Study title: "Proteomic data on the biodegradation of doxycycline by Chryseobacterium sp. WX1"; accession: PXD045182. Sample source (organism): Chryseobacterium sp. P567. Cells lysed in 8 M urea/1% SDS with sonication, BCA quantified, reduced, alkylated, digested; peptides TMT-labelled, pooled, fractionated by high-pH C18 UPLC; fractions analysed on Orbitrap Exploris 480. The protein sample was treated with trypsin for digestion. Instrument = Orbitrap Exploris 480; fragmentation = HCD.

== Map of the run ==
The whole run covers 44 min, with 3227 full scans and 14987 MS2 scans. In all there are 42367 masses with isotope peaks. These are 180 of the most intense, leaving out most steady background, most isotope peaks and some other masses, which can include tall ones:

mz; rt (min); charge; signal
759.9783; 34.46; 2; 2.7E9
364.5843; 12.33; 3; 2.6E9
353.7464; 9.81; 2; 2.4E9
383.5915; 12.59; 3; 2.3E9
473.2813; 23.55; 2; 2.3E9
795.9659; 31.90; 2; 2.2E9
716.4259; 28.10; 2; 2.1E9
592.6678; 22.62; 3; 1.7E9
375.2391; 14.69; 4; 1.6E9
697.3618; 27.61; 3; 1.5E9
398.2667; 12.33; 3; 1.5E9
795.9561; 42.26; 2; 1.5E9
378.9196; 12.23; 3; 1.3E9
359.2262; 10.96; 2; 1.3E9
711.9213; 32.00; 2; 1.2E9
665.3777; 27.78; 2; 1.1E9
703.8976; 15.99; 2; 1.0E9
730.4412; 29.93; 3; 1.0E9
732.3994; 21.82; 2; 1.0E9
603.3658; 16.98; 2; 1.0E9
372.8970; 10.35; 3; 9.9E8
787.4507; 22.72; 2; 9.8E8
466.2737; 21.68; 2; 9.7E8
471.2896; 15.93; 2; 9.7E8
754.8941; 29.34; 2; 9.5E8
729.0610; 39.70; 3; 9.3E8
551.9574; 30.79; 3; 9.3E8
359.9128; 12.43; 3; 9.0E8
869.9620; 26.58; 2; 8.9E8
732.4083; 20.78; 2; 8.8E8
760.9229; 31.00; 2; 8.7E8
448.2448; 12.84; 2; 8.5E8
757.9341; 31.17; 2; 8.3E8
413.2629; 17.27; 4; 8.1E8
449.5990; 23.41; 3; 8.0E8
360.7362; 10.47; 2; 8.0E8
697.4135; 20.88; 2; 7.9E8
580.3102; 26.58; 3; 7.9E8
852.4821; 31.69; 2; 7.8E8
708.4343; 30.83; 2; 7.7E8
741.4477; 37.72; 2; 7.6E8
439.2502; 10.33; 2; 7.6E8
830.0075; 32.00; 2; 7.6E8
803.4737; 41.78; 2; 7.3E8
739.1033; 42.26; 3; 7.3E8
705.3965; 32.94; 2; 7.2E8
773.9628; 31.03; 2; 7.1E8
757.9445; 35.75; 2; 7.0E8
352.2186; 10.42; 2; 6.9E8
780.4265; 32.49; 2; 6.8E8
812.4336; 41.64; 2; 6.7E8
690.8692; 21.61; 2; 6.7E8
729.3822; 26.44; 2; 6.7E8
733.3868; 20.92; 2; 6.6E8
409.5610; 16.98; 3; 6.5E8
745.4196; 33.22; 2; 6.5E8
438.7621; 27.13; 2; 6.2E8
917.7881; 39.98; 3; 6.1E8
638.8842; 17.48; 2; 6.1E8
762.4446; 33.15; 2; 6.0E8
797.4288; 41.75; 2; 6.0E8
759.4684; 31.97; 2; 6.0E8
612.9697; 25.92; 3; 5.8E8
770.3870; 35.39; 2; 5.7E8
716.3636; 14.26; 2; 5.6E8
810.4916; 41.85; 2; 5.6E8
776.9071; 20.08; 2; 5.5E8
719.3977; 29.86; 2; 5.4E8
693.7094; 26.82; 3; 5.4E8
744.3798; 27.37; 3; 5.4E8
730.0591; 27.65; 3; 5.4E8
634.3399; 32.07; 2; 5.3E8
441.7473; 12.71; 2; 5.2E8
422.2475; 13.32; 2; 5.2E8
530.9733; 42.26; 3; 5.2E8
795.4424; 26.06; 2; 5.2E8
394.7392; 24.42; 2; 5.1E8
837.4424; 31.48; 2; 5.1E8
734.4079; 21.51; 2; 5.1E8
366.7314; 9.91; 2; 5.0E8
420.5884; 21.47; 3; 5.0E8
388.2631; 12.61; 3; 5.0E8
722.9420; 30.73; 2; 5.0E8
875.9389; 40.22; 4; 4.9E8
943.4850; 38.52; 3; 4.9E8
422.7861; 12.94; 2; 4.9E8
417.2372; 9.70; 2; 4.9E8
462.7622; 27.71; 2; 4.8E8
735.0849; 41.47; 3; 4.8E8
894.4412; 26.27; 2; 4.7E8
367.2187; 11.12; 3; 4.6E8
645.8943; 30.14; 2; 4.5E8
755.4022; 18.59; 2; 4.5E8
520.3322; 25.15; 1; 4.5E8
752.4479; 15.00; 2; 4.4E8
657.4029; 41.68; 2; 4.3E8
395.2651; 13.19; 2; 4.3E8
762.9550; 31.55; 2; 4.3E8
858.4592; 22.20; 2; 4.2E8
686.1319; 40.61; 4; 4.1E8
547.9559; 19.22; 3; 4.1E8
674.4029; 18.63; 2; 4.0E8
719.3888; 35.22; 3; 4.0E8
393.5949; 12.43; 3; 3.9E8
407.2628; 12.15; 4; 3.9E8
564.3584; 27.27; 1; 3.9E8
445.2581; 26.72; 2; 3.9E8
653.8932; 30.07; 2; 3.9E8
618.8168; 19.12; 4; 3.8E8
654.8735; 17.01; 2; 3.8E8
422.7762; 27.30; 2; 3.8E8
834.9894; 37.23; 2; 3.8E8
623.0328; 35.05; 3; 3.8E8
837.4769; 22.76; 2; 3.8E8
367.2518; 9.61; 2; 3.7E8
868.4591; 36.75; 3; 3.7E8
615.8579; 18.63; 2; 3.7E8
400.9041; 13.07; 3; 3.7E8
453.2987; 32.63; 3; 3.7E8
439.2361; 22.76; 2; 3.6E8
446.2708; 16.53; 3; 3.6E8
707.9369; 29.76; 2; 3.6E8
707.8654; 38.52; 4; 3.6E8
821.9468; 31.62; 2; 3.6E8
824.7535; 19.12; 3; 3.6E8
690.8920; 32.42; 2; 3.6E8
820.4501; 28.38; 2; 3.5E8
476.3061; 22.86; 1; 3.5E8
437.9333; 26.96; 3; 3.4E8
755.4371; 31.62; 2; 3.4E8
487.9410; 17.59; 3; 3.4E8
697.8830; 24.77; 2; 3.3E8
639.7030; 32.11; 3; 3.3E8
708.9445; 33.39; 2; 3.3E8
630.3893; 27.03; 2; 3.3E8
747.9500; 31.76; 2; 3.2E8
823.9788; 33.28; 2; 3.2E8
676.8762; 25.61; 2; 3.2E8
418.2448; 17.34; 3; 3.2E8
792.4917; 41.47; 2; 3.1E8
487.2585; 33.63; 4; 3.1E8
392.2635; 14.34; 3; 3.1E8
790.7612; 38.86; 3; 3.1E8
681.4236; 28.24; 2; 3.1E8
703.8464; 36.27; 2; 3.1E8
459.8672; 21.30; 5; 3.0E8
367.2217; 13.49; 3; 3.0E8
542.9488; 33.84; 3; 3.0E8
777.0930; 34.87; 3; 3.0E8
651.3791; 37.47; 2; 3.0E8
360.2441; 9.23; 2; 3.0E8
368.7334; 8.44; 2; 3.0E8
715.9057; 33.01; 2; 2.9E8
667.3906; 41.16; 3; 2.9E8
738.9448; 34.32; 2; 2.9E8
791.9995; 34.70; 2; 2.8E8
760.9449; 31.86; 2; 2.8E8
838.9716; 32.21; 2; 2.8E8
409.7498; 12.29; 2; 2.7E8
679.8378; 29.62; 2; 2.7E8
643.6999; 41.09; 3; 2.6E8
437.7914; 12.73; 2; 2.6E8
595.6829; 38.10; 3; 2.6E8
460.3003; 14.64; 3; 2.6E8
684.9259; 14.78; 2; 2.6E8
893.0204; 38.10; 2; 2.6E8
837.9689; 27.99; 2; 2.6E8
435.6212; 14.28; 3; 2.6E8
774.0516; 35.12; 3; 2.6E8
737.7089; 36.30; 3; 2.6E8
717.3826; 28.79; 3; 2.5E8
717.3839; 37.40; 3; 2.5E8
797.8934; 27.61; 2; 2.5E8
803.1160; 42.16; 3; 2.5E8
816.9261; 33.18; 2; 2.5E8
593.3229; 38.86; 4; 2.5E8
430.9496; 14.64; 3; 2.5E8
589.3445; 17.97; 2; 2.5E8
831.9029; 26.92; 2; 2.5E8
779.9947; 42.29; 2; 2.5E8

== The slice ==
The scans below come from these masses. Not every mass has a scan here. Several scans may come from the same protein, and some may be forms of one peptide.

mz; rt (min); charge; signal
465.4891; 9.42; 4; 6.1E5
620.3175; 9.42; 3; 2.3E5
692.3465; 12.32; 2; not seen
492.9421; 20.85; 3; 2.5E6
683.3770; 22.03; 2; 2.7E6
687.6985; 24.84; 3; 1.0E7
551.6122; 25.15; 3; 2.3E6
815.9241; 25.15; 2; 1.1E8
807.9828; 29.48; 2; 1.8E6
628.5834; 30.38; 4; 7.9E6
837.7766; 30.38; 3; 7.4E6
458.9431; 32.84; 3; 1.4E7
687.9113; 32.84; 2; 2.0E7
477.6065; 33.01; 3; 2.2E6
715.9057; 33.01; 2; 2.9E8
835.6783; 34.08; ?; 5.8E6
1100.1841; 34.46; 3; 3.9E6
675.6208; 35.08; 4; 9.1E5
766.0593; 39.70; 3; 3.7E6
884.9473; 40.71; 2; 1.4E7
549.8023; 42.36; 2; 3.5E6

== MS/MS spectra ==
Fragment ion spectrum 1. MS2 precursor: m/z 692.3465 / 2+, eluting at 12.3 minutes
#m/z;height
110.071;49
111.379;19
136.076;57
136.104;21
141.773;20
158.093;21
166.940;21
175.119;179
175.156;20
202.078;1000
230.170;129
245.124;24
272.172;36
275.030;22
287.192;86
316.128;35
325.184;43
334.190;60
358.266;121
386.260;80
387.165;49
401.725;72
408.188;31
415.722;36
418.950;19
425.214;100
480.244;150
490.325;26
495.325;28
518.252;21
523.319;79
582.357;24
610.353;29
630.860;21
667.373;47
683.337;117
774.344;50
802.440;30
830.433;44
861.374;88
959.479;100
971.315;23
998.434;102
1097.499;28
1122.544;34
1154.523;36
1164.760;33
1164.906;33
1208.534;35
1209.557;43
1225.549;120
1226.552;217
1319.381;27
Peak annotations:
ion	m/z
immonium H	110.071
immonium Y	136.076
y1-NH3	158.093
y1	175.119
whole tag	230.170
y2-NH3	245.124
b1	287.192
b5-H2O^2	325.184
b5^2	334.190
a2	358.266
b2	386.260
y3-NH3	408.188
b6^2	415.722
y3	425.214
b7^2	480.244
a3	495.325
b3	523.319
a4	582.357
b4	610.353
b5	667.373
precursor-H2O^2	683.337
y6	774.344
a6	802.440
b6	830.433
y7	861.374
b7	959.479
y8	998.434
y9	1097.499
b8	1122.544
Interpretation: [TMT6plex]-GVHSGYEYSR (0.99)
From: Cystathionine gamma-synthase (EG352_09805, A0AAD0YTK4, Chryseobacterium indologenes)

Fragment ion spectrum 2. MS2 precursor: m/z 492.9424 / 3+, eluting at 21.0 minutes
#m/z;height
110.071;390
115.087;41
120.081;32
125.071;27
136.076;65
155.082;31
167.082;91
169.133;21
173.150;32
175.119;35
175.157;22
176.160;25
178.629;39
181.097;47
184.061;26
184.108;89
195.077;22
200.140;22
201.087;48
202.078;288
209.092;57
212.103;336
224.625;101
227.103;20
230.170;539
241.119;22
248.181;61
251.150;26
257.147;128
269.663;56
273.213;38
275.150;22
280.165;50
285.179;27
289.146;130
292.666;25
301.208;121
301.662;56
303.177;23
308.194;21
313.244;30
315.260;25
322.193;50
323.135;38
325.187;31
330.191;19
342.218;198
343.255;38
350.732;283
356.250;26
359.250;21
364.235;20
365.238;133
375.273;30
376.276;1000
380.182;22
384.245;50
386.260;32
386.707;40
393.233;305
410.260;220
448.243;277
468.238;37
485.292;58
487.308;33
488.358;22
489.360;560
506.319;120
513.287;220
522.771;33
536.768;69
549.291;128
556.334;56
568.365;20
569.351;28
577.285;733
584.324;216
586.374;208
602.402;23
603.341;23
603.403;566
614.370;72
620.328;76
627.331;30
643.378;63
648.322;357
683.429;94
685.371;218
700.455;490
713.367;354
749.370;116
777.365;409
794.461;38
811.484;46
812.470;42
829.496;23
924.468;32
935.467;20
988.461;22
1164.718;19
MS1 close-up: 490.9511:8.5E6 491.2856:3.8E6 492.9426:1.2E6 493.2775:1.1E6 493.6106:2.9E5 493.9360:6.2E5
Peak annotations:
ion	m/z
int PN-CO	184.108
int EA	201.087
int EP-H2O	209.092
int PN	212.103
int EP	227.103
whole tag	230.170
a1	273.213
b1	301.208
int PNL	325.187
y4-NH3^2	342.218
y4^2	350.732
y1-NH3	359.250
y1	376.276
b2-CH4SO	384.245
b2	448.243
y2	489.360
b3-CH4SO	513.287
a3	549.291
b3	577.285
b4-CH4SO	584.324
y3-NH3	586.374
y3	603.403
a4	620.328
b4	648.322
y4-NH3	683.429
y4	700.455
b5-CH4SO	713.367
a5	749.370
b5	777.365
y5-H2O	811.484
y5-NH3	812.470
y5	829.496
b7-CH4SO	924.468
b7	988.461
Interpretation: [TMT6plex]-AM[Oxidation]EAEPNLK[TMT6plex] (0.99)
From: Urocanate hydratase (hutU, A0A411DMG6, Chryseobacterium indologenes)

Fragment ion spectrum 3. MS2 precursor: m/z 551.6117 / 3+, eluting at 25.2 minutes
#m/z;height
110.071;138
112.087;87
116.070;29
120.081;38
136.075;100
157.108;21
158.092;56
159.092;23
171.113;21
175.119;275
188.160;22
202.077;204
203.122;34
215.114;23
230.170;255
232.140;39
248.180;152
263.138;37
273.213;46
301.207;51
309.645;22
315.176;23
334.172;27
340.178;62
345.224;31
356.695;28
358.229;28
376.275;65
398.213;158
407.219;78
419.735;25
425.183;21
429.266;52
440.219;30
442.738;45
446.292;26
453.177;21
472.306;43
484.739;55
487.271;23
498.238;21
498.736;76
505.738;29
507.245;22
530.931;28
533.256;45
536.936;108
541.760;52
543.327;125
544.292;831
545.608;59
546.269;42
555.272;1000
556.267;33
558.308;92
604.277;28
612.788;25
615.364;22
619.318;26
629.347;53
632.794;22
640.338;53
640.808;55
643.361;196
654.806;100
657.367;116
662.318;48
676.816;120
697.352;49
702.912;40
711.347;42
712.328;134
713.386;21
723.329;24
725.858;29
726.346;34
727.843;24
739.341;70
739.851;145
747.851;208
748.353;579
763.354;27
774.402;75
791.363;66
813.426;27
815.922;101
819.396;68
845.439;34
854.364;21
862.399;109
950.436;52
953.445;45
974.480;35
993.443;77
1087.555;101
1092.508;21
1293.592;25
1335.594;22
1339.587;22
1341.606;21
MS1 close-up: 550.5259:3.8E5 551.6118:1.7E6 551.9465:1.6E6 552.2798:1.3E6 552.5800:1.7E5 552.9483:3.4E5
Peak annotations:
ion	m/z
immonium R-NH3	112.087
y1-H2O	157.108
y1-NH3	158.092
int LG	171.113
y1	175.119
y2-NH3	215.114
whole tag	230.170
y2	232.140
a1	273.213
b1	301.207
y3	345.224
b2	358.229
b3	429.266
y8^2	440.219
int VMAE[Cation:Na]	453.177
y9^2	505.738
y5	543.327
b4	544.292
precursor-H2O^3	545.608
y10-H2O^2	546.269
y10^2	555.272
y11-NH3^2	604.277
y11^2	612.788
a5	615.364
y6-NH3	640.338
b5	643.361
y6	657.367
y13^2	676.816
b6	774.402
y7-NH3	791.363
b7	845.439
y8-NH3	862.399
y9-NH3	993.443
y13-NH3	1335.594
Interpretation: [TMT6plex]-AGADVMAENPTLGR + a sodium ion in place of a proton (+21.982 Da) (site open) (0.90)
From: Urocanate hydratase (hutU, A0A411DMG6, Chryseobacterium indologenes)

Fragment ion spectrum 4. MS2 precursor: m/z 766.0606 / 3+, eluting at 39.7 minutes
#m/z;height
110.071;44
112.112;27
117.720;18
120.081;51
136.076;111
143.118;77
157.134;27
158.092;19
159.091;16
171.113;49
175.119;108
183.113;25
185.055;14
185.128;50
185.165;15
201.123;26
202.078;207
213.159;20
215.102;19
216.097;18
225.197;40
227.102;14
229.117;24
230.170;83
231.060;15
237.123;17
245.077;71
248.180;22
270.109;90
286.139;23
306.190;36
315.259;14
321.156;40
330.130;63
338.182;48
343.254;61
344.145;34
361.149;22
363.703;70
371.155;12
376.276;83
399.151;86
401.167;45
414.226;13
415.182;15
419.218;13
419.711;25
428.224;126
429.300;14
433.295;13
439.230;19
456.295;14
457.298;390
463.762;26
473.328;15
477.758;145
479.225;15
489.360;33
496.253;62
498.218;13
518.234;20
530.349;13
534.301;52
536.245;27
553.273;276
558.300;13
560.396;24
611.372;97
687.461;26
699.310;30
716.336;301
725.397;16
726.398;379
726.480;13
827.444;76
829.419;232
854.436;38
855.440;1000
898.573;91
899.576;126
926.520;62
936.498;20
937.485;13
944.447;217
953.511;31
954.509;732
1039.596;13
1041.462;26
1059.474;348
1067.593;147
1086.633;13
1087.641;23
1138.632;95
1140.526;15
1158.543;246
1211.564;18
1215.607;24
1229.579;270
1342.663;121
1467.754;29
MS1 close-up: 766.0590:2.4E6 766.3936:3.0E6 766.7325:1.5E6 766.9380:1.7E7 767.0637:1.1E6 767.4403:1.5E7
Peak annotations:
ion	m/z
immonium Y	136.076
int AV-CO	143.118
int IA-CO	157.134
y1-NH3	158.092
int AV	171.113
y1	175.119
int IA	185.128
int VI-CO	185.165
int EV-CO	201.123
int VI	213.159
int VD	215.102
int GGT	216.097
int EV	229.117
whole tag	230.170
int DD	231.060
int DE	245.077
int PGD	270.109
int AVD	286.139
a1	315.259
y2-NH3	321.156
int VDD	330.130
y2	338.182
b1	343.254
int DEV	344.145
int PGDE	399.151
int GDEV	401.167
a2	429.300
y3	439.230
b2	457.298
y4-NH3	479.225
y4	496.253
int PGDEV	498.218
y5-NH3	536.245
y5	553.273
b4	611.372
y6-NH3	699.310
y6	716.336
b5	726.398
a6	827.444
y7	829.419
b6	855.440
a7	926.520
b7-H2O	936.498
b7-NH3	937.485
y8	944.447
b7	954.509
a8	1039.596
y9-H2O	1041.462
y9	1059.474
b8	1067.593
b9	1138.632
y10-H2O	1140.526
y10	1158.543
y11-H2O	1211.564
y11	1229.579
y12	1342.663
b12	1467.754
Interpretation: [TMT6plex]-LNPGDEVIAVDDLYGGTYR (0.99)
From: Cystathionine gamma-synthase (EG352_09805, A0AAD0YTK4, Chryseobacterium indologenes)

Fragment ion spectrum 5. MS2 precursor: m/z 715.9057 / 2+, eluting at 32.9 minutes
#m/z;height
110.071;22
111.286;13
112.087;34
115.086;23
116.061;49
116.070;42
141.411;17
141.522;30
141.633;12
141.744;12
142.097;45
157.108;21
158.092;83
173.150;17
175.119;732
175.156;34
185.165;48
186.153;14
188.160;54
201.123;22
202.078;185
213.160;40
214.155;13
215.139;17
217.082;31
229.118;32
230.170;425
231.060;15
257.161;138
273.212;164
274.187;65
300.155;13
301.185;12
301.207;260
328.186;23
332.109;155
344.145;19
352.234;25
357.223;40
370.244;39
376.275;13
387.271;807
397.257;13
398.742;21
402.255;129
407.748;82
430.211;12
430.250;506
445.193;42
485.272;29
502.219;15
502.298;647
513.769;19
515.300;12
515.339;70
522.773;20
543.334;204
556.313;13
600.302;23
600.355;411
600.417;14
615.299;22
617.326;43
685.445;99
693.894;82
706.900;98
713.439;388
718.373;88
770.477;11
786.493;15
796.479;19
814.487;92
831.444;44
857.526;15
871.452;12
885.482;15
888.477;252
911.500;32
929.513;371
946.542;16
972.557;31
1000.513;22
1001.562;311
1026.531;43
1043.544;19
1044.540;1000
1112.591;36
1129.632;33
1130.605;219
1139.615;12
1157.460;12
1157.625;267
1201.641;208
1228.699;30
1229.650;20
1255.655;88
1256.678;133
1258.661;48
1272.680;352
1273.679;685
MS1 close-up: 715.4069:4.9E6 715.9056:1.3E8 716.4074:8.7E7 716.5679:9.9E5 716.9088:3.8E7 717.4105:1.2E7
Peak annotations:
ion	m/z
immonium R-NH3	112.087
y1-H2O	157.108
y1-NH3	158.092
y1	175.119
int LV-CO	185.165
int DL-CO	201.123
int LV	213.160
int IT	215.139
int TD	217.082
int DL	229.118
whole tag	230.170
int DD	231.060
y2-NH3	257.161
a1	273.212
y2	274.187
int ELG	300.155
b1	301.207
int DLV	328.186
int TDD	332.109
int DDL	344.145
y3-NH3	370.244
y3	387.271
a2	402.255
b2	430.250
int ITDD	445.193
y4-NH3	485.272
y4	502.298
a3	515.339
b3	543.334
y5-NH3	600.302
b4	600.355
y5	617.326
a5	685.445
precursor-H2O^2	706.900
b5	713.439
y6	718.373
a6	786.493
b6-H2O	796.479
b6	814.487
y8-NH3	871.452
y8	888.477
b7-H2O	911.500
b7	929.513
y9	1001.562
b8-H2O	1026.531
b8	1044.540
y10-H2O	1112.591
a9	1129.632
y10	1130.605
b9-H2O	1139.615
b9	1157.625
Interpretation: [TMT6plex]-AELGITDDLVR (0.99)
From: Cystathionine gamma-synthase (EG352_09805, A0AAD0YTK4, Chryseobacterium indologenes)

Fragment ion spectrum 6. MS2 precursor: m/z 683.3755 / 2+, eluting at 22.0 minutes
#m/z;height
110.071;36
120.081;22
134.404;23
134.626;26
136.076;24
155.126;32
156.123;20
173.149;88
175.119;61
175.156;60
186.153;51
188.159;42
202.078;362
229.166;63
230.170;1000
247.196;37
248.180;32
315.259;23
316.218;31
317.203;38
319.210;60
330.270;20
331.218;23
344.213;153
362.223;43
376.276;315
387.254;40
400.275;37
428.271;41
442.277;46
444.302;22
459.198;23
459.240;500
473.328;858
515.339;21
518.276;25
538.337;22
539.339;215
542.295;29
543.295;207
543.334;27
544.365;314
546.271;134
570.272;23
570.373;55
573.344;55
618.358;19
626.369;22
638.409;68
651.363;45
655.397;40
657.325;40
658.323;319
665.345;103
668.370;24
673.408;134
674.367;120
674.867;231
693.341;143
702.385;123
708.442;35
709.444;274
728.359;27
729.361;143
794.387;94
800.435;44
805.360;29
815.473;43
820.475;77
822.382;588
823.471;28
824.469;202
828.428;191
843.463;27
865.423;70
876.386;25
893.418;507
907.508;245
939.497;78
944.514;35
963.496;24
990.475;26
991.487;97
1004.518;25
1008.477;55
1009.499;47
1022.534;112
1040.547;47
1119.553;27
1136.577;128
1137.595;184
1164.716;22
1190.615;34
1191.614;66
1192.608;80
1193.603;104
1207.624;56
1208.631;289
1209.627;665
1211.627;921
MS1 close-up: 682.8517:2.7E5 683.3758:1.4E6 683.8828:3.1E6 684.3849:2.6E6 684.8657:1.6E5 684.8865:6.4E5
Peak annotations:
ion	m/z
immonium F	120.081
whole tag	230.170
a1	316.218
b1	344.213
y1	376.276
b2	459.240
y2	473.328
a3	518.276
y3	544.365
b3	546.271
y4-H2O	655.397
a4	665.345
y4	673.408
precursor-H2O^2	674.367
precursor-NH3^2	674.867
b4	693.341
a5	794.387
b5-NH3	805.360
y5	820.475
b5	822.382
a6	865.423
b6-NH3	876.386
b6	893.418
y6	907.508
b7	990.475
y7-H2O	1004.518
y7	1022.534
Interpretation: [TMT6plex]-NDSFEAPK[TMT6plex] (0.99)
From: Cell division protein FtsZ (ftsZ, A0A411DSA1, Chryseobacterium indologenes)

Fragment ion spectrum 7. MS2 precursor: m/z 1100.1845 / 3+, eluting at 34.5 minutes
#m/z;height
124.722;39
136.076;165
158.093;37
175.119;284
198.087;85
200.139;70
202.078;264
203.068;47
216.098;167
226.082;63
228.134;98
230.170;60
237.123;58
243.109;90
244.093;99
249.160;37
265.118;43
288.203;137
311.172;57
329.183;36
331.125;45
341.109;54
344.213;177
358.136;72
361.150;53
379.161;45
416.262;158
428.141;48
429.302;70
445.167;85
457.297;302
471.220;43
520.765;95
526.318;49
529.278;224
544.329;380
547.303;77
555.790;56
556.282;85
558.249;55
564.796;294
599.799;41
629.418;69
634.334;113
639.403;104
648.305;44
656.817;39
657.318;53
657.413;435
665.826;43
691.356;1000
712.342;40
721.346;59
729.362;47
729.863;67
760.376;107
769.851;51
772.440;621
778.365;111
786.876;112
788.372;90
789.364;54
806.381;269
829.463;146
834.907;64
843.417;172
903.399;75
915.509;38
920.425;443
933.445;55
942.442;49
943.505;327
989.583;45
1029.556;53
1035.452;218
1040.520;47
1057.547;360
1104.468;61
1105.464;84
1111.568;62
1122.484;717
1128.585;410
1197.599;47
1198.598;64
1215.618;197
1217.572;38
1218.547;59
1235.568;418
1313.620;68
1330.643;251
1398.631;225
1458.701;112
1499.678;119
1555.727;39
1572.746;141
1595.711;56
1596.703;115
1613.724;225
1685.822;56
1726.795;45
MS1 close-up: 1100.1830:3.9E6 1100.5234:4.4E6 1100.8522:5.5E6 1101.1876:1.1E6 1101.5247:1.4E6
Peak annotations:
ion	m/z
immonium Y	136.076
y1-NH3	158.093
y1	175.119
int NT-H2O	198.087
int NI-CO	200.139
int SD	203.068
int NT	216.098
int NI	228.134
whole tag	230.170
int TY-CO	237.123
int QN	243.109
int DQ	244.093
int TY	265.118
y2	288.203
int INT-H2O	311.172
int INT	329.183
int SDQ	331.125
b1	344.213
int DQN	358.136
int NTY-H2O	361.150
int NTY	379.161
y3	416.262
a2	429.302
int SDQN	445.167
b2	457.297
int DQNI	471.220
b3-H2O	526.318
b3	544.329
y4	547.303
a4	629.418
y5	634.334
b4-H2O	639.403
b4	657.413
y6	691.356
b5	772.440
y7-H2O	788.372
y7	806.381
b6	829.463
y8-NH3	903.399
a7	915.509
y8	920.425
b7	943.505
a8	1029.556
y9	1035.452
b8-NH3	1040.520
b8	1057.547
y10-H2O	1104.468
y10-NH3	1105.464
y10	1122.484
b9	1128.585
b10-H2O	1197.599
b10-NH3	1198.598
b10	1215.618
y11-NH3	1218.547
y11	1235.568
b11-NH3	1313.620
b11	1330.643
y12	1398.631
b12	1458.701
y13	1499.678
b13-NH3	1555.727
b13	1572.746
y14-H2O	1595.711
y14-NH3	1596.703
y14	1613.724
b14	1685.822
y15	1726.795
Interpretation: [TMT6plex]-NISIDGNNASDQNINTYLSDNN[Deamidated]GSMQIR (0.99)
From: Cell division protein FtsZ (ftsZ, A0A411DSA1, Chryseobacterium indologenes)

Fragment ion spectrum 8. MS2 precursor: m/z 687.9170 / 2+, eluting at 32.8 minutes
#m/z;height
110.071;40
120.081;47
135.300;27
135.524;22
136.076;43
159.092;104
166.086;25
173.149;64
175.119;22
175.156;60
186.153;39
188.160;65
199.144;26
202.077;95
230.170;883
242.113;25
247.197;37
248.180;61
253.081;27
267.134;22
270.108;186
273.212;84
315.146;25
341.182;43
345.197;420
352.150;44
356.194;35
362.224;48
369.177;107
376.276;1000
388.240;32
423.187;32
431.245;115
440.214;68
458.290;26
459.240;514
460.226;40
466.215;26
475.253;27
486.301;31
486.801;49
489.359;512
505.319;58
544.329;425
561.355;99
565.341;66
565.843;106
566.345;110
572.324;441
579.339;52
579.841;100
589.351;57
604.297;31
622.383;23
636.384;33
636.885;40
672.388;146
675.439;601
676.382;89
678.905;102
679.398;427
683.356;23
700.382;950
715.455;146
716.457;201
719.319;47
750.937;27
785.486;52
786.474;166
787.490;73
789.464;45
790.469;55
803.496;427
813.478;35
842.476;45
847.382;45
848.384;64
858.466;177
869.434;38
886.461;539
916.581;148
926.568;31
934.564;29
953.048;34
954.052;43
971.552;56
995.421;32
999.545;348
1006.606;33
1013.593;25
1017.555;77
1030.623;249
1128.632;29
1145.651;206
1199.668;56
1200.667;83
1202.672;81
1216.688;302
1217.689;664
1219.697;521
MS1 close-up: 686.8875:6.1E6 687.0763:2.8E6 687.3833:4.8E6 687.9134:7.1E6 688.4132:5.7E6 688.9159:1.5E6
Peak annotations:
ion	m/z
immonium W	159.092
whole tag	230.170
int QW	315.146
b1	345.197
int NIQ	356.194
y1	376.276
a2	431.245
b2	459.240
y2	489.359
a3	544.329
b3	572.324
a4	672.388
y3	675.439
precursor-H2O^2	678.905
precursor-NH3^2	679.398
b4-NH3	683.356
b4	700.382
y4-H2O	785.486
y4-NH3	786.474
y4	803.496
a5	858.466
b5-NH3	869.434
b5	886.461
y5	916.581
a6	971.552
b6	999.545
y6-NH3	1013.593
y6	1030.623
Interpretation: [TMT6plex]-DNIQWIK[TMT6plex] (0.90)
From: Urocanate hydratase (hutU, A0A411DMG6, Chryseobacterium indologenes)

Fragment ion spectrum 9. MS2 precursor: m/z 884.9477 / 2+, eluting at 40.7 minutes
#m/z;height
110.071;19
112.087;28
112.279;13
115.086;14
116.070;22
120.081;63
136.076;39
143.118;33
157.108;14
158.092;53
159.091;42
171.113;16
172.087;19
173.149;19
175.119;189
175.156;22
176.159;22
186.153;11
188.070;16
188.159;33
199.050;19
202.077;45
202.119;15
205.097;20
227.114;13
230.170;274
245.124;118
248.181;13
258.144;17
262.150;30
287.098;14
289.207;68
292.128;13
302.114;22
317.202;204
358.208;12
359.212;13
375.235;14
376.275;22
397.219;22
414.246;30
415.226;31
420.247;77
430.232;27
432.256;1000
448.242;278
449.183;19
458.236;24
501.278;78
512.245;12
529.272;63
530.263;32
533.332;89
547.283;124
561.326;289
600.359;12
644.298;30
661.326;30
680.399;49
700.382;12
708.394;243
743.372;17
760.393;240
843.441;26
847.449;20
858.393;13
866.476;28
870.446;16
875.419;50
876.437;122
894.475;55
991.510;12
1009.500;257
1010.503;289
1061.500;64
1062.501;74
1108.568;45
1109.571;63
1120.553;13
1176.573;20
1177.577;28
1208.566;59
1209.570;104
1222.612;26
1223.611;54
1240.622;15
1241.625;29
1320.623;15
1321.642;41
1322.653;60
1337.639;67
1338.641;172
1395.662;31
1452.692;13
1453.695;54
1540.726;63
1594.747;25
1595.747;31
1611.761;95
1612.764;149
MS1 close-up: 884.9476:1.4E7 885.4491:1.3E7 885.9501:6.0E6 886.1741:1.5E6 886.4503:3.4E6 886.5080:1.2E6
Peak annotations:
ion	m/z
immonium R-NH3	112.087
immonium F	120.081
int GI-CO	143.118
y1-H2O	157.108
y1-NH3	158.092
immonium W	159.091
int GI	171.113
y1	175.119
whole tag	230.170
y2-NH3	245.124
int GIS	258.144
y2	262.150
int NN[Deamidated]G	287.098
a1	289.207
int WD	302.114
b1	317.202
y3-NH3	358.208
y3	375.235
y4-H2O	414.246
y4-NH3	415.226
a2	420.247
b2-H2O	430.232
y4	432.256
b2	448.242
int FWD	449.183
y5-H2O	529.272
a3	533.332
y5	547.283
b3	561.326
y6-NH3	644.298
y6	661.326
a4	680.399
b4	708.394
y7-NH3	743.372
y7	760.393
y8-NH3	858.393
a5	866.476
y8	875.419
precursor-NH3^2	876.437
b5	894.475
b6	1009.500
b6 13C	1010.503
y9	1061.500
y9 13C	1062.501
b7	1108.568
y10	1208.566
b8	1222.612
b9-NH3	1320.623
y11	1321.642
y11 13C	1322.653
b9	1337.639
y12	1452.692
Interpretation: [TMT6plex]-SMLFWDVNN[Deamidated]GISR (0.99)
From: Urocanate hydratase (hutU, A0A411DMG6, Chryseobacterium indologenes)

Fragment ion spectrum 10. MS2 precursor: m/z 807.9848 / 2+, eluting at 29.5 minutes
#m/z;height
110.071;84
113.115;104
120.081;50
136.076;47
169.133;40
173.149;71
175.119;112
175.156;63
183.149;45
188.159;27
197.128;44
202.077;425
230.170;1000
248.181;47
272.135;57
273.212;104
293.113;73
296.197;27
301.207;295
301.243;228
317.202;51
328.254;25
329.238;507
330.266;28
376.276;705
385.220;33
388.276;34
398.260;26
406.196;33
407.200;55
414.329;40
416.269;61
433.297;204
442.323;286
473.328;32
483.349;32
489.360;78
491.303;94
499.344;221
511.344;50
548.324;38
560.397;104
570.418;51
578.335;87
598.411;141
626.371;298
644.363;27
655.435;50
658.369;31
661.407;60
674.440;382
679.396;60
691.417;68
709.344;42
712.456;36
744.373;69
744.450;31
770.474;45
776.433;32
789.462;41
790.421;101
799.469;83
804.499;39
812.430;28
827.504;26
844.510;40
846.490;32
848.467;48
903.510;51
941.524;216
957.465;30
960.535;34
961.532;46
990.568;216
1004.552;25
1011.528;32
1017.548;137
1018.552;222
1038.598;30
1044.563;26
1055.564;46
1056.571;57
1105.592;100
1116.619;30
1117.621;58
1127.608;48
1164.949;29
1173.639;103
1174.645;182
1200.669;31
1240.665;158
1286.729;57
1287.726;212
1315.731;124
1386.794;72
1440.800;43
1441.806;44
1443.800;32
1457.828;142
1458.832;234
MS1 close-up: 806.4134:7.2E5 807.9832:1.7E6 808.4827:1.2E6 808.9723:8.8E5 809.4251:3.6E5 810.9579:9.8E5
Peak annotations:
ion	m/z
whole tag	230.170
a1	301.243
b1	329.238
y1	376.276
a2	414.329
b2	442.323
y2	489.360
b3	499.344
y3	560.397
a4	570.418
b4	598.411
b5	655.435
y4	674.440
b6	712.456
y5	789.462
precursor-NH3^2	799.469
y6	846.490
y7	903.510
b9	941.524
y8	960.535
y9	1017.548
b10	1055.564
b10 13C	1056.571
y10	1116.619
y11	1173.639
y12	1286.729
Interpretation: [TMT6plex]-VIGVGGGGN[Deamidated]NALK[TMT6plex] (0.99)
From: Cell division protein FtsZ (ftsZ, A0A411DSA1, Chryseobacterium indologenes)

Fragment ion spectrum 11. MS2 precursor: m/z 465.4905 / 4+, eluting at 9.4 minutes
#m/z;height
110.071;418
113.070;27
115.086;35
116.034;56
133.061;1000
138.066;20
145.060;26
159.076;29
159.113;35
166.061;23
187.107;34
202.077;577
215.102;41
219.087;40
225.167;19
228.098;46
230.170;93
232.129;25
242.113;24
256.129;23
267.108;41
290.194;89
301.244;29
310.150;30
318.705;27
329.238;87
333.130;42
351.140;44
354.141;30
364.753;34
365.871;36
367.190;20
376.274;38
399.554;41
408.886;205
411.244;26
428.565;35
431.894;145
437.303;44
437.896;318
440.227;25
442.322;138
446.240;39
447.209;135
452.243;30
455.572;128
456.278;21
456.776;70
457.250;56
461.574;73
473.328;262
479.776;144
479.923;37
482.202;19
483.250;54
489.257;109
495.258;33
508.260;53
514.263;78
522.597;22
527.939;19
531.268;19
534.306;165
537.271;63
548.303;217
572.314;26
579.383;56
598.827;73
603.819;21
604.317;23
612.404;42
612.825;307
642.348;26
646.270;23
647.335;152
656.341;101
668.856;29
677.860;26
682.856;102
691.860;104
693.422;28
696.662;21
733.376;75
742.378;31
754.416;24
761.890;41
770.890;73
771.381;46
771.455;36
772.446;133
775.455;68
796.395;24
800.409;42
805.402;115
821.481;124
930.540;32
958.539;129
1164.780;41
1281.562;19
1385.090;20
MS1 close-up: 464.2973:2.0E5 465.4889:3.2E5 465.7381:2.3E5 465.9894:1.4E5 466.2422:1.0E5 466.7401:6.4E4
Peak annotations:
ion	m/z
immonium H	110.071
y1-NH3	116.034
y1	133.061
int GS	145.060
int SA	159.076
int SV-CO	159.113
int SV	187.107
y2-NH3	215.102
whole tag	230.170
y2	232.129
int HE	267.108
b3^2	290.194
a1	301.244
b4^2	318.705
b1	329.238
int HES	354.141
b8^3	365.871
b9^3	408.886
b6^2	411.244
b10^3	437.896
b2	442.322
b11^3	461.574
b7^2	479.776
b12^3	495.258
b13^3	514.263
b8^2	548.303
b3	579.383
b9-H2O^2	603.819
b9-NH3^2	604.317
b9^2	612.825
b10-H2O^2	647.335
b10^2	656.341
b11-H2O^2	682.856
b11^2	691.860
b5	693.422
b12-H2O^2	733.376
b12^2	742.378
b13-H2O^2	761.890
b13^2	770.890
b14-H2O^2	805.402
b6	821.481
a7	930.540
b7	958.539
Interpretation: [TMT6plex]-VIHGGQHHESATGSVN (0.99)
From: Cystathionine gamma-synthase (EG352_09805, A0AAD0YTK4, Chryseobacterium indologenes)

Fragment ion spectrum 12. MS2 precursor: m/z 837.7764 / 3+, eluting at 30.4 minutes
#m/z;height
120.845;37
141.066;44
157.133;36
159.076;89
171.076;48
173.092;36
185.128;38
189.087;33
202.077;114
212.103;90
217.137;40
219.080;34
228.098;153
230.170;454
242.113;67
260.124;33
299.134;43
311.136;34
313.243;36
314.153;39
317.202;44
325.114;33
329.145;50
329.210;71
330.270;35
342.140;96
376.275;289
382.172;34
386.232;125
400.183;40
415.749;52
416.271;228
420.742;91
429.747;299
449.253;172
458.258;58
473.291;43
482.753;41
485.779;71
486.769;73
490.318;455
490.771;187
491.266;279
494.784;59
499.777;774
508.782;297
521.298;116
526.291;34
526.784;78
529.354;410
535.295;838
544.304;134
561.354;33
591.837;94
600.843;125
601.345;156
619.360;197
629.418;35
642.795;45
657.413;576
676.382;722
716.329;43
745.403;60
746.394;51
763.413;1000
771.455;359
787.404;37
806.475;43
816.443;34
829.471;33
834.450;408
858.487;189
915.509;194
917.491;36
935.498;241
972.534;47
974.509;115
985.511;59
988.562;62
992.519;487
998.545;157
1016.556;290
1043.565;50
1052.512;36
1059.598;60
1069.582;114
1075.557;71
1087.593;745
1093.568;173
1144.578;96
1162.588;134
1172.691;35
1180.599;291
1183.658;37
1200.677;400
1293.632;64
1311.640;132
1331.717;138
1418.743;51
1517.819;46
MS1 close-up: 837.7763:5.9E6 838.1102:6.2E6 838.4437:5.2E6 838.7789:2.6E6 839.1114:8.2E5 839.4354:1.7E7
Peak annotations:
ion	m/z
int GT-H2O	141.066
int AL-CO	157.133
int GT	159.076
int ST-H2O	171.076
int TA	173.092
int AL	185.128
int ST	189.087
int MS	219.080
whole tag	230.170
int TGT-H2O	242.113
int TGT	260.124
b1	317.202
y1	376.275
b2	416.271
y2-NH3	473.291
y2	490.318
b3	529.354
y3-H2O	601.345
y3	619.360
a4	629.418
b4	657.413
y4	676.382
y5-H2O	745.403
y5-NH3	746.394
y5	763.413
b5	771.455
y6-H2O	816.443
y6	834.450
b6	858.487
b7	915.509
y7-H2O	917.491
y7	935.498
y8-H2O	974.509
a8	988.562
y8	992.519
b8-H2O	998.545
b8	1016.556
a9	1059.598
b9-H2O	1069.582
y9-H2O	1075.557
b9	1087.593
y9	1093.568
y10-H2O	1162.588
y10	1180.599
b10-NH3	1183.658
b10	1200.677
y11-H2O	1293.632
y11	1311.640
b11	1331.717
b12	1418.743
Interpretation: [TMT6plex]-SVLQNSGTALMSTGTASGENK[TMT6plex] (0.99)
From: Cell division protein FtsZ (ftsZ, A0A411DSA1, Chryseobacterium indologenes)

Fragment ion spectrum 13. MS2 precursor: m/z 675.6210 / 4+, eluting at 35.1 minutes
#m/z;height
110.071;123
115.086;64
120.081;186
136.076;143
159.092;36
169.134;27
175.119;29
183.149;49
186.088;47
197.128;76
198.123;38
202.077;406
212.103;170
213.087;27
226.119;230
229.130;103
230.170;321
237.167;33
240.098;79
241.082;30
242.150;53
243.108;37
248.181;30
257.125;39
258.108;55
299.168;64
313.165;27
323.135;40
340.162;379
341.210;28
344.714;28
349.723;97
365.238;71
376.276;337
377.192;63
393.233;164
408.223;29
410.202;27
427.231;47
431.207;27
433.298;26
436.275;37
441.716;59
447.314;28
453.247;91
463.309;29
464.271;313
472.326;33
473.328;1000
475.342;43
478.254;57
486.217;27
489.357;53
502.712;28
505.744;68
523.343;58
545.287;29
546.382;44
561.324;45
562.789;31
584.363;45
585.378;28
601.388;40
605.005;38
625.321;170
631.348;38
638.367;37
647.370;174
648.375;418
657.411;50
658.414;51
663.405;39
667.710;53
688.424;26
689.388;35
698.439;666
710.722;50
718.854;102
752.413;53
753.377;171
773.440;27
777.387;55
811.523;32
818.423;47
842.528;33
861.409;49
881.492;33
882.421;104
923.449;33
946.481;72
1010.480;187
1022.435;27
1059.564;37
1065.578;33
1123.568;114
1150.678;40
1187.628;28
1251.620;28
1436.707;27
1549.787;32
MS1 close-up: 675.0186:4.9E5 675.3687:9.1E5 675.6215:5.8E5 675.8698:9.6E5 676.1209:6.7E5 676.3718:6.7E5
Peak annotations:
ion	m/z
immonium F	120.081
whole tag	230.170
y2^2	237.167
int PNQ	340.162
y4-NH3^2	341.210
y4^2	349.723
y1	376.276
int IQQG	427.231
int IPNQ	453.247
y2	473.328
b2	478.254
b3-CH4SO	561.324
y3-NH3	584.363
y3	601.388
b3	625.321
y4	698.439
b4	753.377
y5	811.523
b5-CH4SO	818.423
b5	882.421
b6-CH4SO	946.481
b6	1010.480
b7-CH4SO	1059.564
b7	1123.568
y8	1150.678
b8-CH4SO	1187.628
b8	1251.620
b10	1436.707
b11	1549.787
Interpretation: [TMT6plex]-M[Oxidation]TFQEQIQQGIPNQLPQPK[TMT6plex] (0.99)
From: Urocanate hydratase (hutU, A0A411DMG6, Chryseobacterium indologenes)

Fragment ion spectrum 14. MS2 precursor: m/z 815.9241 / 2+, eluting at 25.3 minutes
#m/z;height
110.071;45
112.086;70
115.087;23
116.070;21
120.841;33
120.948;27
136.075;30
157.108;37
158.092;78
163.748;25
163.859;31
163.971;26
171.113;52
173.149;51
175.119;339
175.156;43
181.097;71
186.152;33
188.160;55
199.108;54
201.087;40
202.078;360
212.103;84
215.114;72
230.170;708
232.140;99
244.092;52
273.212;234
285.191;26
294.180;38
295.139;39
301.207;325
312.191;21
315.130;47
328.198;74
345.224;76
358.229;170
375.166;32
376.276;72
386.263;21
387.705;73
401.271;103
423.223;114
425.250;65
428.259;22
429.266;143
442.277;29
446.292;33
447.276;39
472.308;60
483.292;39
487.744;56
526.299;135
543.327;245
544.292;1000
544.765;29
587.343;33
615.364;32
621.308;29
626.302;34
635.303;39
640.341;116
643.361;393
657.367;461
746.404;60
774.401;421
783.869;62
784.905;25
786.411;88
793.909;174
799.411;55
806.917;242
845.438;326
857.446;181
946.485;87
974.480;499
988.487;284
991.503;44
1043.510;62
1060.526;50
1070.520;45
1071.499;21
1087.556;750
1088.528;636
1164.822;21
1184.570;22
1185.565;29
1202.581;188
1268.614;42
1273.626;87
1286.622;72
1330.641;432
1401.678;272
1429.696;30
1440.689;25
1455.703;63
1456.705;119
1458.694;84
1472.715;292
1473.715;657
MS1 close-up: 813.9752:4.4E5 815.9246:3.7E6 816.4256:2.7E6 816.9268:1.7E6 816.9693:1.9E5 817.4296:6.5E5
Against scan 3, this peptide measures about 21.98 Da lighter. The peaks in common include that scan's b5, b6, b7, y1, y2, y3, y5 and y6.
Peak annotations:
ion	m/z
immonium R-NH3	112.086
y1-H2O	157.108
y1-NH3	158.092
int LG	171.113
y1	175.119
int PT-H2O	181.097
int PT	199.108
int AE	201.087
int NP	212.103
y2-NH3	215.114
whole tag	230.170
y2	232.140
int EN	244.092
a1	273.212
int PTL-H2O	294.180
b1	301.207
int PTL	312.191
int AEN	315.130
y3-NH3	328.198
y3	345.224
b2	358.229
a3	401.271
y4-H2O	428.259
b3	429.266
y5-NH3	526.299
y5	543.327
b4	544.292
a5	615.364
y6-NH3	640.341
b5	643.361
y6	657.367
a6	746.404
b6	774.401
y7	786.411
precursor-H2O^2	806.917
b7	845.438
y8	857.446
a8	946.485
b8	974.480
y9	988.487
a9	1060.526
b9-H2O	1070.520
b9-NH3	1071.499
y10	1087.556
b9	1088.528
y11-H2O	1184.570
y11-H2O 13C	1185.565
y11	1202.581
b11-H2O	1268.614
y12	1273.626
b11	1286.622
y13	1330.641
Interpretation: [TMT6plex]-AGADVMAENPTLGR (0.99)
From: Urocanate hydratase (hutU, A0A411DMG6, Chryseobacterium indologenes)

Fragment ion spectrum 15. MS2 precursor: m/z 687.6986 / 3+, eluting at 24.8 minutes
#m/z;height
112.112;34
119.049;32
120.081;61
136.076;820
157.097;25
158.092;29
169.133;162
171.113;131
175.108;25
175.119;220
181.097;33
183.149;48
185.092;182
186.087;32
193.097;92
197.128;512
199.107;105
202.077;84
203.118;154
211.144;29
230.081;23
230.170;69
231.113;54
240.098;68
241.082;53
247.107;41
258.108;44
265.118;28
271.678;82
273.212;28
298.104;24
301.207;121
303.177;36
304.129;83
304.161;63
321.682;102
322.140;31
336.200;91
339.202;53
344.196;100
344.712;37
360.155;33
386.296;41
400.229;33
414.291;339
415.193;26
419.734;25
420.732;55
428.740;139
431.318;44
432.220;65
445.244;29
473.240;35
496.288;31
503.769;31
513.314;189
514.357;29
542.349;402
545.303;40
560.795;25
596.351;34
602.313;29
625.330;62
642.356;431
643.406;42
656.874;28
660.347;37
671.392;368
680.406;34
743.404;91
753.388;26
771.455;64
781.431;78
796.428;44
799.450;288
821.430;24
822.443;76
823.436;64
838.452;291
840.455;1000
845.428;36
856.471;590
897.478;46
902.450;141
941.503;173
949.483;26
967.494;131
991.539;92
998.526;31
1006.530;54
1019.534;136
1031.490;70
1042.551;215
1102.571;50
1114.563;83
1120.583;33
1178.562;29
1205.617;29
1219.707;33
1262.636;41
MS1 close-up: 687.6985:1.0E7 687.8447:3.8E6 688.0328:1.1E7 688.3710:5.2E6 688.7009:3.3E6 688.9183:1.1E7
Peak annotations:
ion	m/z
immonium Y	136.076
y1-NH3	158.092
int TP-CO	171.113
y1	175.119
int TP-H2O	181.097
int PI-CO	183.149
int QG	186.087
int TP	199.107
int PI	211.144
whole tag	230.170
int QE-H2O	240.098
int YT-H2O	247.107
int QE	258.108
int YT	265.118
a1	273.212
b1	301.207
int GYT-H2O	304.129
y2	304.161
y5^2	321.682
int GYT	322.140
int PIQ	339.202
a2	386.296
b2	414.291
y3-NH3	415.193
y7^2	420.732
y3	432.220
a3	514.357
b3	542.349
y4	545.303
y5-NH3	625.330
y5	642.356
b4	671.392
y6	743.404
a5	771.455
b5	799.450
y7-H2O	822.443
y7-NH3	823.436
y7	840.455
b6	856.471
y8	941.503
a7	991.539
b7	1019.534
y9	1042.551
b8-H2O	1102.571
b8	1120.583
y10	1205.617
y11	1262.636
Interpretation: [TMT6plex]-AIQEQGYTTPTPIQER (0.99)
From: DEAD-box ATP-dependent RNA helicase RhpA (EU348_16925, A0A411DR20, Chryseobacterium indologenes)

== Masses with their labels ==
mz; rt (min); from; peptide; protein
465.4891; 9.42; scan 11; [TMT6plex]-VIHGGQHHESATGSVN; Cystathionine gamma-synthase (A0AAD0YTK4)
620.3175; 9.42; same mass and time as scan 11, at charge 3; [TMT6plex]-VIHGGQHHESATGSVN; Cystathionine gamma-synthase (A0AAD0YTK4)
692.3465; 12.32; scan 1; [TMT6plex]-GVHSGYEYSR; Cystathionine gamma-synthase (A0AAD0YTK4)
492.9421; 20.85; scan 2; [TMT6plex]-AM[Oxidation]EAEPNLK[TMT6plex]; hutU
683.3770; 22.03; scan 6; [TMT6plex]-NDSFEAPK[TMT6plex]; ftsZ
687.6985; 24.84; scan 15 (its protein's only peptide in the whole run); [TMT6plex]-AIQEQGYTTPTPIQER; DEAD-box ATP-dependent RNA helicase RhpA (A0A411DR20) (rests on one peptide)
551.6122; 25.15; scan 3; [TMT6plex]-AGADVMAENPTLGR, carrying a sodium ion in place of a proton (+21.982 Da) at an undetermined site; hutU
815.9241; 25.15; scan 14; [TMT6plex]-AGADVMAENPTLGR; hutU
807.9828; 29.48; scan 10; [TMT6plex]-VIGVGGGGN[Deamidated]NALK[TMT6plex]; ftsZ
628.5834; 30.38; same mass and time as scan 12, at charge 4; [TMT6plex]-SVLQNSGTALMSTGTASGENK[TMT6plex]; ftsZ
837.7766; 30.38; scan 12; [TMT6plex]-SVLQNSGTALMSTGTASGENK[TMT6plex]; ftsZ
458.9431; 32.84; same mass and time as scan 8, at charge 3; [TMT6plex]-DNIQWIK[TMT6plex]; hutU
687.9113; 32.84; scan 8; [TMT6plex]-DNIQWIK[TMT6plex]; hutU
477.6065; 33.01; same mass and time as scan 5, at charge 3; [TMT6plex]-AELGITDDLVR; Cystathionine gamma-synthase (A0AAD0YTK4)
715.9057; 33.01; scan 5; [TMT6plex]-AELGITDDLVR; Cystathionine gamma-synthase (A0AAD0YTK4)
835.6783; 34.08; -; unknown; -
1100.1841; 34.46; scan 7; [TMT6plex]-NISIDGNNASDQNINTYLSDNN[Deamidated]GSMQIR; ftsZ
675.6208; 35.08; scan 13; [TMT6plex]-M[Oxidation]TFQEQIQQGIPNQLPQPK[TMT6plex]; hutU
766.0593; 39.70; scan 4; [TMT6plex]-LNPGDEVIAVDDLYGGTYR; Cystathionine gamma-synthase (A0AAD0YTK4)
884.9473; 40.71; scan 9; [TMT6plex]-SMLFWDVNN[Deamidated]GISR; hutU
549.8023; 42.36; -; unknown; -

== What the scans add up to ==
- Scans 1, 4, 5 and 11: 4 peptides of Cystathionine gamma-synthase (EG352_09805, A0AAD0YTK4, Chryseobacterium indologenes). These scans cover residues 7-22, 37-46, 85-103 and 349-359 of its 379 residues.
- Scans 2, 3, 8, 9, 13 and 14: 5 peptides of Urocanate hydratase (hutU, A0A411DMG6, Chryseobacterium indologenes). These scans cover residues 1-19, 406-419, 483-489, 613-625 and 641-649 of its 661 residues.
- Scans 6, 7, 10 and 12: 4 peptides of Cell division protein FtsZ (ftsZ, A0A411DSA1, Chryseobacterium indologenes). These scans cover residues 23-35, 223-243, 343-350 and 600-627 of its 637 residues.